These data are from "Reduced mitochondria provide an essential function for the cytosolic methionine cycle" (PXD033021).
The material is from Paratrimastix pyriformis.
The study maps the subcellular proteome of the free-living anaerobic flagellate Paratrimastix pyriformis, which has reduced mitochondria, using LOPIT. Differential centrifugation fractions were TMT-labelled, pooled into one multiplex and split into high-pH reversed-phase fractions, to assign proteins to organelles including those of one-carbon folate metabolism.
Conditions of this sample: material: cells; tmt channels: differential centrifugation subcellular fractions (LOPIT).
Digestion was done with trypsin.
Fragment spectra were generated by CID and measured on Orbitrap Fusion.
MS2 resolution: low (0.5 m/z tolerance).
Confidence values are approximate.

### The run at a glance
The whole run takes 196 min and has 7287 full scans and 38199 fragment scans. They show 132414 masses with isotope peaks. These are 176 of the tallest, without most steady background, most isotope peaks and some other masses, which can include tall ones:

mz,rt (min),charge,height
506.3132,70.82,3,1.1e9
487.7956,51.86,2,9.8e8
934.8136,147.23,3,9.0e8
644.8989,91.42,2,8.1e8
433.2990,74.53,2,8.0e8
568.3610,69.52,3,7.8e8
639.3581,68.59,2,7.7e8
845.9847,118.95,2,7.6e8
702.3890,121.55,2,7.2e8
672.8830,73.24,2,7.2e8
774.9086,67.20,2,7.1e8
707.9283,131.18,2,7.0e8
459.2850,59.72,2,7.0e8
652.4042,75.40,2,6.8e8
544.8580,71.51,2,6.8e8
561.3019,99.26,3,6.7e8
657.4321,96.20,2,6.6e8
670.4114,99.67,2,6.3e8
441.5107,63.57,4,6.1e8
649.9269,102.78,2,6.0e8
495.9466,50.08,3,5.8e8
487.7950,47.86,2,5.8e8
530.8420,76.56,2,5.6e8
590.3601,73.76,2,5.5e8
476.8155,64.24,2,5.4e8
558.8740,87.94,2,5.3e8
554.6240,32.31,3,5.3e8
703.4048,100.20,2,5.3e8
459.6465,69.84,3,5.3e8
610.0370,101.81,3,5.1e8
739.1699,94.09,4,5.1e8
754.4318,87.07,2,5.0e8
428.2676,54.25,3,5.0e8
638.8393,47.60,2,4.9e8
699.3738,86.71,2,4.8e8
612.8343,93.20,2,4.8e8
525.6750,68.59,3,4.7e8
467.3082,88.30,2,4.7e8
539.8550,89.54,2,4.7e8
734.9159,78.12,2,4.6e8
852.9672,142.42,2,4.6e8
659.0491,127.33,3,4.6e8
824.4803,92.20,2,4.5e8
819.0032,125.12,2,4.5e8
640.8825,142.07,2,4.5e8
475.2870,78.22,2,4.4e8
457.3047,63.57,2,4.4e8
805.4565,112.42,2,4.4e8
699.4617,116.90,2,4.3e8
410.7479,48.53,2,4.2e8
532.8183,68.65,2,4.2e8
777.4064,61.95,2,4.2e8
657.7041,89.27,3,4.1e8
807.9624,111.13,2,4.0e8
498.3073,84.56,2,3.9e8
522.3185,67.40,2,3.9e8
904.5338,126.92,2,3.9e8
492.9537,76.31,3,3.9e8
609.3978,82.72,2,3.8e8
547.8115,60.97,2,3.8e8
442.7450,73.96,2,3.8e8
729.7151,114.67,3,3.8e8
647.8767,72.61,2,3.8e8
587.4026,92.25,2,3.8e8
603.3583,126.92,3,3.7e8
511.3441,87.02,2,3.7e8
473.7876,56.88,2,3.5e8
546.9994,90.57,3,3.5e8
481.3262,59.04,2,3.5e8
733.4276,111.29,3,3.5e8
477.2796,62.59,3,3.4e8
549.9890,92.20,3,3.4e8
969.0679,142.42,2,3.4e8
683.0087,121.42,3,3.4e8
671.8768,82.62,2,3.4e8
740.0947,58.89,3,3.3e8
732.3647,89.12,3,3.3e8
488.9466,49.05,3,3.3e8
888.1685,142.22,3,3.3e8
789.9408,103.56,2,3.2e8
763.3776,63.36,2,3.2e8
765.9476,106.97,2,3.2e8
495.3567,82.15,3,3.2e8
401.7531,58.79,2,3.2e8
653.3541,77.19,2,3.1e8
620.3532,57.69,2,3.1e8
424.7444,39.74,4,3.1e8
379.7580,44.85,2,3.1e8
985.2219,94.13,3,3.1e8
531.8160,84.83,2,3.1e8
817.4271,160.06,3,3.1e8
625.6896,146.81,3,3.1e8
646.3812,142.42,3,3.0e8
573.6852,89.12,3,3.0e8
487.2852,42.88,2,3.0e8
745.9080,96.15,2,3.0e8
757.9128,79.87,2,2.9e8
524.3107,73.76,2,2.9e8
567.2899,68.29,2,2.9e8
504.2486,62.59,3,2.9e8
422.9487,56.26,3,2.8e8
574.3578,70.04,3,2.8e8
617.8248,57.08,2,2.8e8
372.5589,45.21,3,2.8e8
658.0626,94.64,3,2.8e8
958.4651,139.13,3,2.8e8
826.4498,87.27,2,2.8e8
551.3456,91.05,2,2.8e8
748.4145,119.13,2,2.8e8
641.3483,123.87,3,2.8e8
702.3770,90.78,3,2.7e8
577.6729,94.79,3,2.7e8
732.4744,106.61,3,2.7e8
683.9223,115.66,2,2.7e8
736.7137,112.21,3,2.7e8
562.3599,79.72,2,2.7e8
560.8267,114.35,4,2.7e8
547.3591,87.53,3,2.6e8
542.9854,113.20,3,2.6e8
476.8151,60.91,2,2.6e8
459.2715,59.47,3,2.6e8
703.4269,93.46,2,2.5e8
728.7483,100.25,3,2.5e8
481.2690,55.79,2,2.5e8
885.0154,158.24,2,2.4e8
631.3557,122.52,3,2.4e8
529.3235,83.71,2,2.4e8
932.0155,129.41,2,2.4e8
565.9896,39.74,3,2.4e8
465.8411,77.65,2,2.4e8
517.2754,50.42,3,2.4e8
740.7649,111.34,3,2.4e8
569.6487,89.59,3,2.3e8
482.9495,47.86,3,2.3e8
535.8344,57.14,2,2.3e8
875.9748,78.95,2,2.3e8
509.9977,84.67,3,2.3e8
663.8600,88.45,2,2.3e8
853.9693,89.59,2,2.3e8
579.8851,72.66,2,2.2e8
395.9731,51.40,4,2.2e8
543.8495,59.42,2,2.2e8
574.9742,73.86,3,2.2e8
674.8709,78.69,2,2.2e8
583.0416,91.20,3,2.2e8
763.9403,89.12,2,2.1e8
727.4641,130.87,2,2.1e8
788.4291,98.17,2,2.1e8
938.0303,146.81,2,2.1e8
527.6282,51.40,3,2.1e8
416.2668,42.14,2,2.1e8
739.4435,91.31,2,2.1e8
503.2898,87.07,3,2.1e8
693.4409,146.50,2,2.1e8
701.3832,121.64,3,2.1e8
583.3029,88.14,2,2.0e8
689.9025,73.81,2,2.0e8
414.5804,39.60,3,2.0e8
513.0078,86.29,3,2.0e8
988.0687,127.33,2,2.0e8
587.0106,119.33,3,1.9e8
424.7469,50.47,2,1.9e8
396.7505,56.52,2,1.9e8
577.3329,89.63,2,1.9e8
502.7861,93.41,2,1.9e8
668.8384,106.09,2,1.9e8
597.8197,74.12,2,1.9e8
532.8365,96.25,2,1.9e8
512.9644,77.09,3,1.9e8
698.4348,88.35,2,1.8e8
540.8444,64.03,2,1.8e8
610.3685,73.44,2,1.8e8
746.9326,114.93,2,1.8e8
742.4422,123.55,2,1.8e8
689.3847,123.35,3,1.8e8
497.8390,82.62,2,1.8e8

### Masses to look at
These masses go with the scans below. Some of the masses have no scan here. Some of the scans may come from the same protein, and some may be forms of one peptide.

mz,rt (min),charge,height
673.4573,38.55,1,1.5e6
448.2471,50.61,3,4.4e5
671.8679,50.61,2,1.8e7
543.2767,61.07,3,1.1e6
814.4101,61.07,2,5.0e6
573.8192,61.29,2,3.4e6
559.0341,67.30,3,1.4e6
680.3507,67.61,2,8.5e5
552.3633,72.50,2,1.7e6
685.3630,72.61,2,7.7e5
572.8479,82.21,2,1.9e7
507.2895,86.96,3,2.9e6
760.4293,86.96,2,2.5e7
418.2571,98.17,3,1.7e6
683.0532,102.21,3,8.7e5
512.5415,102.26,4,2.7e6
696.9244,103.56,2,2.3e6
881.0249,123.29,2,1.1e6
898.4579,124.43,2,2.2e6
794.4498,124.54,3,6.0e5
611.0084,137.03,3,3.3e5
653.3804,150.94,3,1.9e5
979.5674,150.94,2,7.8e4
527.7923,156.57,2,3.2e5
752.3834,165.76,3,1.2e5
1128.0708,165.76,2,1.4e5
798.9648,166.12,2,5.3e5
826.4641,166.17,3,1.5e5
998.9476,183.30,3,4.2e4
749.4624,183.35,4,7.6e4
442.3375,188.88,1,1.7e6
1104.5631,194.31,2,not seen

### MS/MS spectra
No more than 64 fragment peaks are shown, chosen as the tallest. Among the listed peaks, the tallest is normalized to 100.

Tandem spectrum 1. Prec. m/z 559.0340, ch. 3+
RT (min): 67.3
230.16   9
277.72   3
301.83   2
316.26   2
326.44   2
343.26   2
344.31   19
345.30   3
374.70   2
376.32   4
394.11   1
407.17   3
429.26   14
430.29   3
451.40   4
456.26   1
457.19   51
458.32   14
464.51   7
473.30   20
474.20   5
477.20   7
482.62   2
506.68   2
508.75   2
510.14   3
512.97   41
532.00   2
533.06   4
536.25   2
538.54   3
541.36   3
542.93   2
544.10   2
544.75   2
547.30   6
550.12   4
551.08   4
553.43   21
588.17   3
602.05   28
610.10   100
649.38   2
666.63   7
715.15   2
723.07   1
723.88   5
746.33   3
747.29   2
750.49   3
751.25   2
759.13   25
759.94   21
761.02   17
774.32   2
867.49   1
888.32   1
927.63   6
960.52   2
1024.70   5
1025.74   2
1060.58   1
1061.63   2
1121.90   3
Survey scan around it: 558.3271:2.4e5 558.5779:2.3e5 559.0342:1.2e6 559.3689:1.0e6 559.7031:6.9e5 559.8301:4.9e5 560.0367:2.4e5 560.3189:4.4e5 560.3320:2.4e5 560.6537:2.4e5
Proposed peptides: no reliable match

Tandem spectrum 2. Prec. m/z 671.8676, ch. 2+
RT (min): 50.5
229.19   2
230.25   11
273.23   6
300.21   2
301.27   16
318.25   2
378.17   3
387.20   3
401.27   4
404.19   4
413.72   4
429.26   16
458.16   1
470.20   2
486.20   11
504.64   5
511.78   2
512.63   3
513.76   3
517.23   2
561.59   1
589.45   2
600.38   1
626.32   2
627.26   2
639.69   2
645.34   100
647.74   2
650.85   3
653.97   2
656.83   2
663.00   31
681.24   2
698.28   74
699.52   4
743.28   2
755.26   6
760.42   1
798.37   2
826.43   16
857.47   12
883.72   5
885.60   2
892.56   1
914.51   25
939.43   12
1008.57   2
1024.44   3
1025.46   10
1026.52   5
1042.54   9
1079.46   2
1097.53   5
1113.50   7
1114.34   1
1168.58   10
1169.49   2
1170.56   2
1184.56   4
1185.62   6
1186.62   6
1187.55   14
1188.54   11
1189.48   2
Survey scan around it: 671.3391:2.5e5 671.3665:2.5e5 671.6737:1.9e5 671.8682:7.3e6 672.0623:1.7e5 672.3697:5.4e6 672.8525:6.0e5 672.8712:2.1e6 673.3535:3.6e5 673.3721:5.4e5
Proposed peptides:
  [TMT6plex]-AQGPDGAISAAR (near certain)
Protein: Nicotinate phosphoribosyltransferase (PAPYR_260, A0ABQ8UV92)
Peak assignments:
mz,ion
404.19,y4
645.34,y7
857.47,y9
914.51,y10
1042.54,y11
301.27,b1
429.26,b2
486.20,b3
698.28,b5
755.26,b6
826.43,b7
939.43,b8
1026.52,b9
1097.53,b10
1168.58,b11
387.20,y4-NH3
1024.44,y11-H2O
1025.46,y11-NH3
1008.57,b9-H2O
1079.46,b10-H2O
273.23,a1
401.27,a2
663.00,prec-H2O++
1169.49,b11 iso1

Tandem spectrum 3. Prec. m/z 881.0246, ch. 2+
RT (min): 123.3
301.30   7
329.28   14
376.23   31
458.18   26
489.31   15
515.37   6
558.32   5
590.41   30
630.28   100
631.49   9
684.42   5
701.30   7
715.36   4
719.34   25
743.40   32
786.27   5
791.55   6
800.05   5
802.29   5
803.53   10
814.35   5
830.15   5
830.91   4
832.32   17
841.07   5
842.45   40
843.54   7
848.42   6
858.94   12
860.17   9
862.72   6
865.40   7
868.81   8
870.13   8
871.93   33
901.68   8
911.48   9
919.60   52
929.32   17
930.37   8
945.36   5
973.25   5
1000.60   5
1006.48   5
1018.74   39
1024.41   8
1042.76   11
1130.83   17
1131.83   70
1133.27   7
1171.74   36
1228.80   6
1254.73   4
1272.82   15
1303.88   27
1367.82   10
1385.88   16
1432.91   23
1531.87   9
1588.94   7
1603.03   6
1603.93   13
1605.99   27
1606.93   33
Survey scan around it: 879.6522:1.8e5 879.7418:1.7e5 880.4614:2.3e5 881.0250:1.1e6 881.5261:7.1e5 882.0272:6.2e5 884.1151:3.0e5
Proposed peptides: none found

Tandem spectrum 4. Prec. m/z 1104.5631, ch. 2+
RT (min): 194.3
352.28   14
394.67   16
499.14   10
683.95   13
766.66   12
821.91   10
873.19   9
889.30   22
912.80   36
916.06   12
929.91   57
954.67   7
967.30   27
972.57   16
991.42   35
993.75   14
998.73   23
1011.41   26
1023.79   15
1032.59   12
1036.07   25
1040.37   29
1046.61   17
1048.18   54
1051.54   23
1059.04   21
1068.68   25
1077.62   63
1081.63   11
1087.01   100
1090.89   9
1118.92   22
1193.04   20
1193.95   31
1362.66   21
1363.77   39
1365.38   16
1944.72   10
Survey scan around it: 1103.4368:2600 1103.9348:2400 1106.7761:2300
Proposed peptides: unknown

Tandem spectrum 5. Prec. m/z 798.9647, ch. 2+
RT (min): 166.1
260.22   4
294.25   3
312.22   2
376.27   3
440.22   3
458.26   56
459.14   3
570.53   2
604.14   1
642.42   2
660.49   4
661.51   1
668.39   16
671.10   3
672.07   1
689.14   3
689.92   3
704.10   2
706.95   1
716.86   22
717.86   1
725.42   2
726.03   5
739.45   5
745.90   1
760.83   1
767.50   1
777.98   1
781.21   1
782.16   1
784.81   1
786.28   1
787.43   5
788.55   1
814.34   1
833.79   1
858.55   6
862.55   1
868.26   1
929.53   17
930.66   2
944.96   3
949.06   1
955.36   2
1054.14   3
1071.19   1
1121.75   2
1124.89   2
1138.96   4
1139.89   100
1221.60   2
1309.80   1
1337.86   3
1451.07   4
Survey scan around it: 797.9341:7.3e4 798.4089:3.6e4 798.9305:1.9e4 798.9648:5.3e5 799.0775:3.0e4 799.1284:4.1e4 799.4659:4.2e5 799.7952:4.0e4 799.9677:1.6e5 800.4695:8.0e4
Proposed peptides:
  [TMT6plex]-IWLSEAPIPTLQ (near certain)
Protein: Nicotinate phosphoribosyltransferase (PAPYR_260, A0ABQ8UV92)
Peak assignments:
mz,ion
260.22,y2
458.26,y4
668.39,y6
739.45,y7
642.42,b3
858.55,b5
929.53,b6
1139.89,b8
1337.86,b10
1451.07,b11
440.22,y4-H2O
1121.75,b8-H2O
459.14,y4 iso1
930.66,b6 iso1

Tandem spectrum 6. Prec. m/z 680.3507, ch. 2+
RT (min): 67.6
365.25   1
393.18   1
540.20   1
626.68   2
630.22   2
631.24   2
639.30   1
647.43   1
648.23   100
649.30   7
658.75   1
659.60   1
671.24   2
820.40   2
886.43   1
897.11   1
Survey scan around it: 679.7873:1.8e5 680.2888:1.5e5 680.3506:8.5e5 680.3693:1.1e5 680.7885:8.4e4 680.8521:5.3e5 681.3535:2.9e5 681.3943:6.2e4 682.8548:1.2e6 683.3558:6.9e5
Proposed peptides:
  [TMT6plex]-YM[Oxidation]PSGIAYGR (toss-up)
Protein: Alpha amylase (PAPYR_4149, A0ABQ8UMR9), if the peptide is right
Peak assignments:
mz,ion
820.40,y8

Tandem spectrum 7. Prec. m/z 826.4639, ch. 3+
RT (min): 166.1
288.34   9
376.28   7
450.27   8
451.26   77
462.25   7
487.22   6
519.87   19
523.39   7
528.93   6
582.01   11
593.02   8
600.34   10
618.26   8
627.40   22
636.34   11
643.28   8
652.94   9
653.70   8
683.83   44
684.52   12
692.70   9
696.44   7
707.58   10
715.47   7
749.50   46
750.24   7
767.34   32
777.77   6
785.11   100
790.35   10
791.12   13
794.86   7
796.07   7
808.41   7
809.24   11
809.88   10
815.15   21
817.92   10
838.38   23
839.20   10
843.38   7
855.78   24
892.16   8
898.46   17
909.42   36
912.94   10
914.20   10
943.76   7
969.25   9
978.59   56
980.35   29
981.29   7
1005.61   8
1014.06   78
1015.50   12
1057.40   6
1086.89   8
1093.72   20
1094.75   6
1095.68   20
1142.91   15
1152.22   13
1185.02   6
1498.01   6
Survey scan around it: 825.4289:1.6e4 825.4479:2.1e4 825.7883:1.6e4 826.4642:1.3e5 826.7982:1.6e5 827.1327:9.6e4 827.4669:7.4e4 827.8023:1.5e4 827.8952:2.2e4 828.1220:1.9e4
Proposed peptides:
  [TMT6plex]-ASVLGQLSAQSILAAANMAYLR (near certain)
Protein: CUB domain-containing protein (PAPYR_7371, A0ABQ8UIG3)
Peak assignments:
mz,ion
288.34,y2
451.26,y3
767.34,y6
838.38,y7
909.42,y8
980.35,y9
1093.72,y10
790.35,y15++
487.22,b3
600.34,b4
898.46,b7
593.02,b10++
692.70,b12++
1498.01,b13
749.50,b13++
785.11,b14++
855.78,b16++
912.94,b17++
978.59,b18++
1014.06,b19++
1095.68,b20++
1152.22,b21++
750.24,y6-NH3
627.40,b11-H2O++
683.83,b12-H2O++
636.34,b11++ or y5-NH3
839.20,y7 iso1
981.29,y9 iso1
1094.75,y10 iso1

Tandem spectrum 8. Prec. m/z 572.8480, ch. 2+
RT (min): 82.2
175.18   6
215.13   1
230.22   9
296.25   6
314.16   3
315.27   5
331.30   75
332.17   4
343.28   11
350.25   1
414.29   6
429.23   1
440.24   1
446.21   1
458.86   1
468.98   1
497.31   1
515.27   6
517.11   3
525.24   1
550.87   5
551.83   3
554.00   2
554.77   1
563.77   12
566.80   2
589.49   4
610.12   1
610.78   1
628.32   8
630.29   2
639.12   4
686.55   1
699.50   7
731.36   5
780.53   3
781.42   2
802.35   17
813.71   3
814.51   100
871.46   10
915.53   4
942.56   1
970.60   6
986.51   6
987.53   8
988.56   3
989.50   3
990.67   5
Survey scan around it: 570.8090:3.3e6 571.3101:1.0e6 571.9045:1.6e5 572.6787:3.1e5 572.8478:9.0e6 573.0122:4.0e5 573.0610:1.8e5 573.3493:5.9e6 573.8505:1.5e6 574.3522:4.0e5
Proposed peptides:
  [TMT6plex]-IATLADGVR (near certain)
Protein: Alpha amylase (PAPYR_4149, A0ABQ8UMR9)
Peak assignments:
mz,ion
175.18,y1
331.30,y3
517.11,y5
731.36,y7
802.35,y8
343.28,b1
414.29,b2
515.27,b3
628.32,b4
699.50,b5
814.51,b6
871.46,b7
970.60,b8
314.16,y3-NH3
315.27,a1
563.77,prec-H2O++

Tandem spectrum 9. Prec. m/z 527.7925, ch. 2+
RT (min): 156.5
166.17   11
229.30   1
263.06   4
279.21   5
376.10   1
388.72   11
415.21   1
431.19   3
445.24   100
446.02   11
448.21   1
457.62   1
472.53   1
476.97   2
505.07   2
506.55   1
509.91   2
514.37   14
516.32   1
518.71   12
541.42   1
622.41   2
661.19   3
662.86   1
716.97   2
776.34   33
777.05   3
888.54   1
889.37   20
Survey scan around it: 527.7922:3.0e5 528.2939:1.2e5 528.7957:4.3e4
Proposed peptides:
  [TMT6plex]-NAVFDLF (near certain)
Protein: Nicotinate phosphoribosyltransferase (PAPYR_260, A0ABQ8UV92)
Peak assignments:
mz,ion
166.17,y1
279.21,y2
514.37,b3
661.19,b4
776.34,b5
889.37,b6
518.71,prec-H2O++

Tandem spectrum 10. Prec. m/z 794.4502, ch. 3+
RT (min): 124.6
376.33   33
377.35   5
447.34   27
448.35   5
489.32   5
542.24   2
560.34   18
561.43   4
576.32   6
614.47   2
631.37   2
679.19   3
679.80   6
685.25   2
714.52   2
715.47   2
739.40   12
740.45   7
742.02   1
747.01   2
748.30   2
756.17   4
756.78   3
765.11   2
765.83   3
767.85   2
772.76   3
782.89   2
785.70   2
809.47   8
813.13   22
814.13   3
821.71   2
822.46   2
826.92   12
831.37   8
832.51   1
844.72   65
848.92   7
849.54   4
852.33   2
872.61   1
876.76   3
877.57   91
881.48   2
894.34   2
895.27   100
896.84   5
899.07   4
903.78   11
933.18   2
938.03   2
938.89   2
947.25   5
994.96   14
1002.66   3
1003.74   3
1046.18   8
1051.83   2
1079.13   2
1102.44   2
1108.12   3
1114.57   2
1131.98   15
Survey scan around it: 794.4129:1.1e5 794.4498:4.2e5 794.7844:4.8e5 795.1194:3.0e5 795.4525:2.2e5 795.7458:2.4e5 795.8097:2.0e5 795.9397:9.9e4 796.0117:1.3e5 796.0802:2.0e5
Proposed peptides:
  [TMT6plex]-ATIVASNDLNEATIYSLK[TMT6plex] (very likely)
Protein: Nicotinate phosphoribosyltransferase (PAPYR_260, A0ABQ8UV92)
Peak assignments:
mz,ion
376.33,y1
489.32,y2
576.32,y3
739.40,y4
848.92,y13++
903.78,b15++
813.13,b14-H2O++
994.96,b17-H2O++ or b17-NH3++
377.35,y1 iso1
740.45,y4 iso1

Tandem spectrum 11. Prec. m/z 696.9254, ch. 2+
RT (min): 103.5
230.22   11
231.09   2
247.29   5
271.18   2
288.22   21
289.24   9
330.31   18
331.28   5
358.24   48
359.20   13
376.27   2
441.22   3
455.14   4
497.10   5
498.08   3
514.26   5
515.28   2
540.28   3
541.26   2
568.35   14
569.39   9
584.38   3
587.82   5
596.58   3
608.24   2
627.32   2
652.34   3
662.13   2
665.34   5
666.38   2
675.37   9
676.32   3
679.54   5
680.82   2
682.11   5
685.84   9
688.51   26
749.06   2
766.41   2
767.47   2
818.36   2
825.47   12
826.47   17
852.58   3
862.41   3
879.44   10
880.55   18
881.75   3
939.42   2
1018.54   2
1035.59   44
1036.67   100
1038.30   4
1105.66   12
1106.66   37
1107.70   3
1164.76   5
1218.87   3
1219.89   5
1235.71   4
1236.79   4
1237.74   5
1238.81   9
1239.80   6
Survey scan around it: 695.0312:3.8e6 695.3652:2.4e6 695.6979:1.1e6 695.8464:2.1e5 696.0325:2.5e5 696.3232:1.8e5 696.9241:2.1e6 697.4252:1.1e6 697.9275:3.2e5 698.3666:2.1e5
Proposed peptides:
  [TMT6plex]-QPLPTLPEIR (near certain)
Protein: Nicotinate phosphoribosyltransferase (PAPYR_260, A0ABQ8UV92)
Peak assignments:
mz,ion
288.22,y2
514.26,y4
627.32,y5
825.47,y7
1035.59,y9
358.24,b1
455.14,b2
568.35,b3
665.34,b4
766.41,b5
879.44,b6
1105.66,b8
271.18,y2-NH3
1018.54,y9-NH3
330.31,a1
540.28,a3
359.20,b1 iso1
515.28,y4 iso1
666.38,b4 iso1

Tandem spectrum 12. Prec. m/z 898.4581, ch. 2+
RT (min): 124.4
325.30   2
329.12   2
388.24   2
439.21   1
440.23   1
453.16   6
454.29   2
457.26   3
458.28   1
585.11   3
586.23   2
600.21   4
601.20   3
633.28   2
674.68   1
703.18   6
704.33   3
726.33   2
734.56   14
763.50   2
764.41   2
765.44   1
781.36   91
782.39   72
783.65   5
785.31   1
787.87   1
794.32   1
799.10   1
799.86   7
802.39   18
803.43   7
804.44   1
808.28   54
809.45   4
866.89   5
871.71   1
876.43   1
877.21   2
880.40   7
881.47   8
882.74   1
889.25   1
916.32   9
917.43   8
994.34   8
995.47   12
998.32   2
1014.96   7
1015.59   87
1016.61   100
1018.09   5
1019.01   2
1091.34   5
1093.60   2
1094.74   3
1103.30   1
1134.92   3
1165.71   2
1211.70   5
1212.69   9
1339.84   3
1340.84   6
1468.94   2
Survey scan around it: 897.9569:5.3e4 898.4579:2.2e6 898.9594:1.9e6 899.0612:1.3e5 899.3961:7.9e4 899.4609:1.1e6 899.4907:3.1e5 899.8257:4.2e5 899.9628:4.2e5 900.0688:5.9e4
Proposed peptides:
  [TMT6plex]-SADEAVNVPVQQFY (near certain)
Protein: Alpha amylase (PAPYR_4149, A0ABQ8UMR9)
Peak assignments:
mz,ion
329.12,y2
457.26,y3
585.11,y4
781.36,y6
880.40,y7
994.34,y8
1093.60,y9
703.18,b5
802.39,b6
916.32,b7
1015.59,b8
1211.70,b10
1339.84,b11
998.32,b8-NH3
704.33,b5 iso1
803.43,b6 iso1

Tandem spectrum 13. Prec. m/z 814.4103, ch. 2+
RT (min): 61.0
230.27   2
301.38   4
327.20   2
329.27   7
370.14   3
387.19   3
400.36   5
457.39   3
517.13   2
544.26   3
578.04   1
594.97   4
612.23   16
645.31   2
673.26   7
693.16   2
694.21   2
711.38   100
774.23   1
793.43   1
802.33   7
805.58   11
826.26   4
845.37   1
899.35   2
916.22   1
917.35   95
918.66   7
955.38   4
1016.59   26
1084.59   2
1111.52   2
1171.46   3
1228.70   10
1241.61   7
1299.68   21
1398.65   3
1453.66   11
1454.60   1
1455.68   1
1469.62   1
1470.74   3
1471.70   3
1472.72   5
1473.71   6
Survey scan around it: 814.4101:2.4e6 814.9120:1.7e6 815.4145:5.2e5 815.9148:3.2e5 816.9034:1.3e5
Proposed peptides:
  [TMT6plex]-VAGSEEDVPQPDR (near certain)
Protein: Nicotinate phosphoribosyltransferase (PAPYR_260, A0ABQ8UV92)
Peak assignments:
mz,ion
387.19,y3
612.23,y5
711.38,y6
826.26,y7
955.38,y8
1084.59,y9
1171.46,y10
1228.70,y11
1299.68,y12
329.27,b1
400.36,b2
457.39,b3
544.26,b4
673.26,b5
802.33,b6
917.35,b7
1016.59,b8
1241.61,b10
1453.66,b12
370.14,y3-NH3
693.16,y6-H2O
899.35,b7-H2O
301.38,a1
805.58,prec-H2O++
1454.60,b12 iso1

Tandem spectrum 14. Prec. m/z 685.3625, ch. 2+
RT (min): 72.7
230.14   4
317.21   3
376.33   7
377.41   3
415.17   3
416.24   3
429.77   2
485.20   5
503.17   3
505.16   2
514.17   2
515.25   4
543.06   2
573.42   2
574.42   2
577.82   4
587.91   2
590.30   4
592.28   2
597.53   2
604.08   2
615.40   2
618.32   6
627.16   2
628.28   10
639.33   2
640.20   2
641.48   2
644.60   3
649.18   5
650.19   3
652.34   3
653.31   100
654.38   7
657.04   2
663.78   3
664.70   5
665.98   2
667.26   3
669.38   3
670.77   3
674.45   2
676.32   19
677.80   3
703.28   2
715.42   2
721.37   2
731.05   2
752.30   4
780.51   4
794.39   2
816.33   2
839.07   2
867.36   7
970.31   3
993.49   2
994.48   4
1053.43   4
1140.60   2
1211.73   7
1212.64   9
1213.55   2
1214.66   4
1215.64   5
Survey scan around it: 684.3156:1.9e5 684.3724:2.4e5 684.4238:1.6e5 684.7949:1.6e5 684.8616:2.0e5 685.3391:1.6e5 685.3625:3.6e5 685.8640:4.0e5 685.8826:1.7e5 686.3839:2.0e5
Proposed peptides:
  [TMT6plex]-SWSMGSEK[TMT6plex] (near certain)
Protein: Alpha amylase (PAPYR_4149, A0ABQ8UMR9)
Peak assignments:
mz,ion
376.33,y1
505.16,y2
592.28,y3
780.51,y5
867.36,y6
1053.43,y7
317.21,b1
503.17,b2
590.30,b3
721.37,b4
994.48,b7
485.20,b2-H2O
703.28,b4-H2O
676.32,prec-H2O++

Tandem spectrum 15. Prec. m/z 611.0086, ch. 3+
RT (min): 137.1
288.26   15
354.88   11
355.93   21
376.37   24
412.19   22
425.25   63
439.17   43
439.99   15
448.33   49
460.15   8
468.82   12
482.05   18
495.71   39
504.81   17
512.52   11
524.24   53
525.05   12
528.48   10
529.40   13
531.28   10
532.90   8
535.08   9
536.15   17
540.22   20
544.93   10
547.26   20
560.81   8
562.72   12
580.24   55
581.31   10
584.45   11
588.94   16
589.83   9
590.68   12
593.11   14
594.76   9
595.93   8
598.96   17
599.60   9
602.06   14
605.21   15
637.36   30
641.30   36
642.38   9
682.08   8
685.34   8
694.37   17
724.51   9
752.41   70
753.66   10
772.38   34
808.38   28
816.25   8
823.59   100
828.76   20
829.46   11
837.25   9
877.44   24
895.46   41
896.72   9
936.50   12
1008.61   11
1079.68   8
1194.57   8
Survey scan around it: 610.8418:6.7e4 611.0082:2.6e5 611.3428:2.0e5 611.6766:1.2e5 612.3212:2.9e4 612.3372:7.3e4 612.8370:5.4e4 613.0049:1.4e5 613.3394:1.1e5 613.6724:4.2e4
Proposed peptides:
  [TMT6plex]-VMSFNSLADLVHLR (near certain)
Protein: Nicotinate phosphoribosyltransferase (PAPYR_260, A0ABQ8UV92)
Peak assignments:
mz,ion
288.26,y2
425.25,y3
524.24,y4
637.36,y5
752.41,y6
823.59,y7
412.19,y7++
936.50,y8
468.82,y8++
512.52,y9++
547.26,b3
694.37,b4
808.38,b5
895.46,b6
448.33,b6++
1008.61,b7
504.81,b7++
1079.68,b8
540.22,b8++
1194.57,b9
772.38,b12++
877.44,b6-H2O
495.71,b7-H2O++
531.28,b8-H2O++
588.94,b9-H2O++
605.21,prec-H2O+++
525.05,y4 iso1

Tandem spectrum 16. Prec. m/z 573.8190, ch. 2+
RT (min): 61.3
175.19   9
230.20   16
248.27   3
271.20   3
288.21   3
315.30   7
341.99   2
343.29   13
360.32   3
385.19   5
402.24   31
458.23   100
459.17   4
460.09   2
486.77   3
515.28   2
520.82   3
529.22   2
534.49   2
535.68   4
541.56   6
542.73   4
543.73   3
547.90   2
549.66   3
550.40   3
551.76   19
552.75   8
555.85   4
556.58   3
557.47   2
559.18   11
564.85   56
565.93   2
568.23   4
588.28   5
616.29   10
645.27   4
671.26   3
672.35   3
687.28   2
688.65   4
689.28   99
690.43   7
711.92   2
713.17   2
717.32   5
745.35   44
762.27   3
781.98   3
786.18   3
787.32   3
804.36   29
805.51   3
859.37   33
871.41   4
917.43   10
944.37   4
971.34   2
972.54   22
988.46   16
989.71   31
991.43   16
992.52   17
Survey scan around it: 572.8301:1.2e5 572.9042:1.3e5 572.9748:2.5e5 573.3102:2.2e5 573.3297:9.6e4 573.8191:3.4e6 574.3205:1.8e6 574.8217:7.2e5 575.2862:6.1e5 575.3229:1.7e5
Proposed peptides:
  [TMT6plex]-LDTGENLR (near certain)
Protein: Uncharacterized protein (PAPYR_10341, A0ABQ8UB35)
Peak assignments:
mz,ion
175.19,y1
288.21,y2
402.24,y3
689.28,y6
804.36,y7
343.29,b1
458.23,b2
559.18,b3
616.29,b4
745.35,b5
859.37,b6
972.54,b7
271.20,y2-NH3
385.19,y3-NH3
671.26,y6-H2O
315.30,a1
717.32,a5
564.85,prec-H2O++
459.17,b2 iso1
690.43,y6 iso1
805.51,y7 iso1

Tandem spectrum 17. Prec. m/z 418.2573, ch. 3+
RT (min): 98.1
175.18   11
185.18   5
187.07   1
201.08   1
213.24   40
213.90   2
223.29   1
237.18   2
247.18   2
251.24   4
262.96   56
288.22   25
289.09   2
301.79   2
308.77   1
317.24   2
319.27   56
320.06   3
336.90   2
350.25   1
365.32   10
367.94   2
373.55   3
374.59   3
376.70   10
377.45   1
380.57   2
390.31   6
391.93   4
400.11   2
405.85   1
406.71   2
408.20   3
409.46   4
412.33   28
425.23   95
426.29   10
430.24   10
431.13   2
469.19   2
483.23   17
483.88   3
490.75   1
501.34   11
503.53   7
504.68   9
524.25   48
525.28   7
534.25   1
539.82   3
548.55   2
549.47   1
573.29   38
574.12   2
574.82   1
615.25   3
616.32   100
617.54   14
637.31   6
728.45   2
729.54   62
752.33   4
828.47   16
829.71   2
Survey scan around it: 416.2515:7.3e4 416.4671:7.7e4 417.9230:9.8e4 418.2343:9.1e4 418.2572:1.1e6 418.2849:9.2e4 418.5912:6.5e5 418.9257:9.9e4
Relative to scan 15, this peptide measures about 578.25 Da lighter. Recurring here: scan 15's y2, y3, y4, y5 and y6. Moved by the same mass: that scan's b7 to 430.24 (b2 here), b8 to 501.34 (b3 here), b9 to 616.32 (b4 here).
Proposed peptides:
  [TMT6plex]-SLADLVHLR (near certain)
Protein: Nicotinate phosphoribosyltransferase (PAPYR_260, A0ABQ8UV92)
Peak assignments:
mz,ion
175.18,y1
288.22,y2
425.23,y3
524.25,y4
262.96,y4++
637.31,y5
319.27,y5++
752.33,y6
376.70,y6++
430.24,b2
501.34,b3
616.32,b4
729.54,b5
365.32,b5++
828.47,b6
539.82,b8++
408.20,y3-NH3
213.24,y5+++ or y3++
483.23,b7++ or b3-H2O
426.29,y3 iso1
431.13,b2 iso1
525.28,y4 iso1

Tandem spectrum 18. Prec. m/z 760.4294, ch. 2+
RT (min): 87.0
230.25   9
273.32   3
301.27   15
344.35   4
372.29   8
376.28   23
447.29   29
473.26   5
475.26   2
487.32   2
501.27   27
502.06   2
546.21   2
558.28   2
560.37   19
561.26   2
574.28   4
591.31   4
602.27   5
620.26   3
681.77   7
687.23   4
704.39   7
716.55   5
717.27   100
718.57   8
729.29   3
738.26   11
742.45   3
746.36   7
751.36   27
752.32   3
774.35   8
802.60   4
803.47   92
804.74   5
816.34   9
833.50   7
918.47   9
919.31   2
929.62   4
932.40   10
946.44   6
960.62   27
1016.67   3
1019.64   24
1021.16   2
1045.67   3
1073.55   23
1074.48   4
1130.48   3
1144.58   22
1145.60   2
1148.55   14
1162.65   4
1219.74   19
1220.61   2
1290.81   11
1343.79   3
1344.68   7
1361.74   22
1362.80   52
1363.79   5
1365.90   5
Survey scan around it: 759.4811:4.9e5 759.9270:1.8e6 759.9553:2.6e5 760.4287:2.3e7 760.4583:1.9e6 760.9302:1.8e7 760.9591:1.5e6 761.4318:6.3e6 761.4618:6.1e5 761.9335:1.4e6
Proposed peptides:
  [TMT6plex]-AAETDGWIAK[TMT6plex] (near certain)
Protein: Glycine cleavage system H protein (PAPYR_640, B0F467)
Peak assignments:
mz,ion
376.28,y1
447.29,y2
560.37,y3
803.47,y5
918.47,y6
1019.64,y7
1148.55,y8
1219.74,y9
301.27,b1
372.29,b2
501.27,b3
602.27,b4
717.27,b5
774.35,b6
960.62,b7
1073.55,b8
1144.58,b9
273.32,a1
344.35,a2
473.26,a3
574.28,a4
751.36,prec-H2O++
561.26,y3 iso1
919.31,y6 iso1
1074.48,b8 iso1
1145.60,b9 iso1
1220.61,y9 iso1

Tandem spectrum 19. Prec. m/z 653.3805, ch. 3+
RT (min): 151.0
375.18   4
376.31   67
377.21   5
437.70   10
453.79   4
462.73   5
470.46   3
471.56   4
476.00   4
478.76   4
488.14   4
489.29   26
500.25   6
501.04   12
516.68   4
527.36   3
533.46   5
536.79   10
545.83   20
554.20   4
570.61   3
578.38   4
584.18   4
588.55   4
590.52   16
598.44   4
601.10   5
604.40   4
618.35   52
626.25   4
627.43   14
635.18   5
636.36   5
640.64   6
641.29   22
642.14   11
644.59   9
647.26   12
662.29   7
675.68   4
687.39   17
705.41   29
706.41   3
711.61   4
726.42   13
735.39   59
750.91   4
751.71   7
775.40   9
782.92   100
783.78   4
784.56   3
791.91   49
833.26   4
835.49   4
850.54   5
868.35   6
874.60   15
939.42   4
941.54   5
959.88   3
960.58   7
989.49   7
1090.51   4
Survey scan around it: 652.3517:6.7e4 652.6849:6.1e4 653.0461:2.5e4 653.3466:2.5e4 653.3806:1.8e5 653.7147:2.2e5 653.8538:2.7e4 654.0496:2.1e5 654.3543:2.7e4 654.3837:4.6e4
Proposed peptides:
  [TMT6plex]-TFLALVDTYDTLK[TMT6plex] (near certain)
Protein: Nicotinate phosphoribosyltransferase (PAPYR_260, A0ABQ8UV92)
Peak assignments:
mz,ion
376.31,y1
489.29,y2
590.52,y3
705.41,y4
868.35,y5
662.29,b4
775.40,b5
874.60,b6
437.70,b6++
989.49,b7
1090.51,b8
545.83,b8++
627.43,b9++
735.39,b11++
791.91,b12++
687.39,y4-H2O
536.79,b8-H2O++
618.35,b9-H2O++
726.42,b11-H2O++
782.92,b12-H2O++
377.21,y1 iso1
706.41,y4 iso1

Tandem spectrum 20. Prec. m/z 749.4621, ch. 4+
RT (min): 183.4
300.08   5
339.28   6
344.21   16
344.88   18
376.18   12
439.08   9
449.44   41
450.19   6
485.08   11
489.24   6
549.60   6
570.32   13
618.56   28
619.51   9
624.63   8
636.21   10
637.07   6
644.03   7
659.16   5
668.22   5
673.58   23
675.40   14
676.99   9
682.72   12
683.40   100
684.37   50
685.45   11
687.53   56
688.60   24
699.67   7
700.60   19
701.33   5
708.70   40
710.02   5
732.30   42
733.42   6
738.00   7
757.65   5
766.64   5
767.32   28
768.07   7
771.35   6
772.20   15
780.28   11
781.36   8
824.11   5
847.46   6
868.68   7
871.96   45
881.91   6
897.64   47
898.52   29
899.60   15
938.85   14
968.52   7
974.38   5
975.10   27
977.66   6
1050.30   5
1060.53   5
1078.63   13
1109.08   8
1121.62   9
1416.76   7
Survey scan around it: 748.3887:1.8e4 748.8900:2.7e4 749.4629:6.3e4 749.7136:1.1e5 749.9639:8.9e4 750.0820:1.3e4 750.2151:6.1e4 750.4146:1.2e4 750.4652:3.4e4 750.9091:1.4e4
Proposed peptides:
  [TMT6plex]-AVAVIPPPFPMIPTVPAVAPLPTLK[TMT6plex] (near certain)
Protein: Uncharacterized protein (PAPYR_8652, A0ABQ8UHA8)
Peak assignments:
mz,ion
376.18,y1
489.24,y2
687.53,y4
344.21,y4++
897.64,y6
449.44,y6++
968.52,y7
485.08,y7++
618.56,y10++
668.22,y11++
767.32,y13++
570.32,b4
683.40,b5
1121.62,b9
675.40,b11++
732.30,b12++
780.28,b13++ or b6
684.37,b5 iso1
688.60,y4 iso1
898.52,y6 iso1

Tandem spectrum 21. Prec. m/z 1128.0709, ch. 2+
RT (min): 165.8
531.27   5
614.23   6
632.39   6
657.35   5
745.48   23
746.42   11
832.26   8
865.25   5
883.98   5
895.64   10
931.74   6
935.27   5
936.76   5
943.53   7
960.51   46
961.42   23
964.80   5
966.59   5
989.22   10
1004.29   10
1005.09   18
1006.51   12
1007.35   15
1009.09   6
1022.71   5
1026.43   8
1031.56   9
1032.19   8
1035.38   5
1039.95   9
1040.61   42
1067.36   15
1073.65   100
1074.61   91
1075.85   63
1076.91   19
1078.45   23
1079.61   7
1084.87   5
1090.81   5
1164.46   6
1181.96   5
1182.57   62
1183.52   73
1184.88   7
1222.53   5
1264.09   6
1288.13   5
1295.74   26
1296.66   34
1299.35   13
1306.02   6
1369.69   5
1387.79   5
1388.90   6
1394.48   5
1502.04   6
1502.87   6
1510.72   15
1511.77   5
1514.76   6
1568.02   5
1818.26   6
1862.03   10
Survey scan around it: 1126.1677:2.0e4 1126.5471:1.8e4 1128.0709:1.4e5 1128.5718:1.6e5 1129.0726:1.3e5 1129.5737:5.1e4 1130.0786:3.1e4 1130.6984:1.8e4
Proposed peptides:
  [TMT6plex]-SITTLSQIPDSELDMFAAS (very likely)
Protein: Alpha amylase (PAPYR_4149, A0ABQ8UMR9)
Peak assignments:
mz,ion
1182.57,y11
1295.74,y12
1510.72,y14
531.27,b3
632.39,b4
745.48,b5
960.51,b7
1073.65,b8
1164.46,y11-H2O
943.53,b7-NH3
746.42,b5 iso1
961.42,b7 iso1
1511.77,y14 iso1

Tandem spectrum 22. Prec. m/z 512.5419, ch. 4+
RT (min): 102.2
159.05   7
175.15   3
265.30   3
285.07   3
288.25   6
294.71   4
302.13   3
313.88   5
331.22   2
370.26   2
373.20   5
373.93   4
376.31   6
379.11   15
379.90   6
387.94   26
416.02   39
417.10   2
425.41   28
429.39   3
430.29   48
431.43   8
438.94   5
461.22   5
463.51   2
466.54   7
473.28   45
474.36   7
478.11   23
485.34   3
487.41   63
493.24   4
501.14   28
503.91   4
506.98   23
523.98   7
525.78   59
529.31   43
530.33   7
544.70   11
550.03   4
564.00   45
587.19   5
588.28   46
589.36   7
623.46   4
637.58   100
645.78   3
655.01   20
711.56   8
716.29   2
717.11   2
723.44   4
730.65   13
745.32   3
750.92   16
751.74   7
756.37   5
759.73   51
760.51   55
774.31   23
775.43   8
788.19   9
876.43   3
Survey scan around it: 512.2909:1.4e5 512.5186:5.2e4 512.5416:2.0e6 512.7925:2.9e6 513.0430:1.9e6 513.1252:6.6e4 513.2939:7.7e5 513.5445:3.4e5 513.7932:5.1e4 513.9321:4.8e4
Proposed peptides:
  [TMT6plex]-TVVPLHHLFWDGQIR (near certain)
Protein: Nicotinate phosphoribosyltransferase (PAPYR_260, A0ABQ8UV92)
Peak assignments:
mz,ion
175.15,y1
288.25,y2
473.28,y4
588.28,y5
774.31,y6
387.94,y6++
461.22,y7++
655.01,y10++
759.73,y12++
331.22,b1
430.29,b2
529.31,b3
876.43,b6
564.00,b8++
637.58,b9++
425.41,b9+++
730.65,b10++
487.41,b10+++
788.19,b11++
525.78,b11+++
544.70,b12+++
756.37,y6-H2O
750.92,y12-H2O++
506.98,y12+++ or b7++
159.05,W immonium
431.43,b2 iso1
474.36,y4 iso1
530.33,b3 iso1
589.36,y5 iso1
775.43,y6 iso1

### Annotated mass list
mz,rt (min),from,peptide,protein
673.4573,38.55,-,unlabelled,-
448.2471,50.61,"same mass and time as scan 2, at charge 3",[TMT6plex]-AQGPDGAISAAR,Nicotinate phosphoribosyltransferase (A0ABQ8UV92)
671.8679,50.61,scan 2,[TMT6plex]-AQGPDGAISAAR,Nicotinate phosphoribosyltransferase (A0ABQ8UV92)
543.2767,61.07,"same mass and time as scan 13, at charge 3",[TMT6plex]-VAGSEEDVPQPDR,Nicotinate phosphoribosyltransferase (A0ABQ8UV92)
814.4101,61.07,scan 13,[TMT6plex]-VAGSEEDVPQPDR,Nicotinate phosphoribosyltransferase (A0ABQ8UV92)
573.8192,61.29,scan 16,[TMT6plex]-LDTGENLR,Uncharacterized protein (A0ABQ8UB35)
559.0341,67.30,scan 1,unlabelled,-
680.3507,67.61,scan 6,[TMT6plex]-YM[Oxidation]PSGIAYGR (uncertain),"Alpha amylase (A0ABQ8UMR9), if the peptide is right"
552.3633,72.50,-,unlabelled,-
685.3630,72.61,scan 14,[TMT6plex]-SWSMGSEK[TMT6plex],Alpha amylase (A0ABQ8UMR9)
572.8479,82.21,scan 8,[TMT6plex]-IATLADGVR,Alpha amylase (A0ABQ8UMR9)
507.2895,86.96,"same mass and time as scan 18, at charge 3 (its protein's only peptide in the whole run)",[TMT6plex]-AAETDGWIAK[TMT6plex],Glycine cleavage system H protein (B0F467) (rests on one peptide)
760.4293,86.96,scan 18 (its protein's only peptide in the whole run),[TMT6plex]-AAETDGWIAK[TMT6plex],Glycine cleavage system H protein (B0F467) (rests on one peptide)
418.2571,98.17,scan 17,[TMT6plex]-SLADLVHLR,Nicotinate phosphoribosyltransferase (A0ABQ8UV92)
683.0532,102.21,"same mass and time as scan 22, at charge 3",[TMT6plex]-TVVPLHHLFWDGQIR,Nicotinate phosphoribosyltransferase (A0ABQ8UV92)
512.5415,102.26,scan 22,[TMT6plex]-TVVPLHHLFWDGQIR,Nicotinate phosphoribosyltransferase (A0ABQ8UV92)
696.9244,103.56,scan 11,[TMT6plex]-QPLPTLPEIR,Nicotinate phosphoribosyltransferase (A0ABQ8UV92)
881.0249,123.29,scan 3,unlabelled,-
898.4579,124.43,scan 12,[TMT6plex]-SADEAVNVPVQQFY,Alpha amylase (A0ABQ8UMR9)
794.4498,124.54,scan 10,[TMT6plex]-ATIVASNDLNEATIYSLK[TMT6plex],Nicotinate phosphoribosyltransferase (A0ABQ8UV92)
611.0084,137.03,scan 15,[TMT6plex]-VMSFNSLADLVHLR,Nicotinate phosphoribosyltransferase (A0ABQ8UV92)
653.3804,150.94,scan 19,[TMT6plex]-TFLALVDTYDTLK[TMT6plex],Nicotinate phosphoribosyltransferase (A0ABQ8UV92)
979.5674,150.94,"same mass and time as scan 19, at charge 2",[TMT6plex]-TFLALVDTYDTLK[TMT6plex],Nicotinate phosphoribosyltransferase (A0ABQ8UV92)
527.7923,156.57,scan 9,[TMT6plex]-NAVFDLF,Nicotinate phosphoribosyltransferase (A0ABQ8UV92)
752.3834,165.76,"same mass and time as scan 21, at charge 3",[TMT6plex]-SITTLSQIPDSELDMFAAS,Alpha amylase (A0ABQ8UMR9)
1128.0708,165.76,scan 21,[TMT6plex]-SITTLSQIPDSELDMFAAS,Alpha amylase (A0ABQ8UMR9)
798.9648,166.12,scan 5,[TMT6plex]-IWLSEAPIPTLQ,Nicotinate phosphoribosyltransferase (A0ABQ8UV92)
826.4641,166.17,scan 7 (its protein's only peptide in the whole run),[TMT6plex]-ASVLGQLSAQSILAAANMAYLR,CUB domain-containing protein (A0ABQ8UIG3) (rests on one peptide)
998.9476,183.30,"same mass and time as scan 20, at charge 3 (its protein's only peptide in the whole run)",[TMT6plex]-AVAVIPPPFPMIPTVPAVAPLPTLK[TMT6plex],Uncharacterized protein (A0ABQ8UHA8) (rests on one peptide)
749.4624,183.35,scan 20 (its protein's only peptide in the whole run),[TMT6plex]-AVAVIPPPFPMIPTVPAVAPLPTLK[TMT6plex],Uncharacterized protein (A0ABQ8UHA8) (rests on one peptide)
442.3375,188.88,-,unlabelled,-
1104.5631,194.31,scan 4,unlabelled,-

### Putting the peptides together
- Scans 2, 5, 9, 10, 11, 13, 15, 17, 19 and 22: 10 peptides of Nicotinate phosphoribosyltransferase (PAPYR_260, A0ABQ8UV92). These scans cover residues 38-44, 172-183, 215-228, 275-287, 343-360, 434-446, 466-490 and 528-539 of its 539 residues.
- Scans 8, 12, 14 and 21: 4 peptides of Alpha amylase (PAPYR_4149, A0ABQ8UMR9). These scans cover residues 45-63, 221-229, 386-399 and 435-442 of its 507 residues. Scan 6 may belong here too.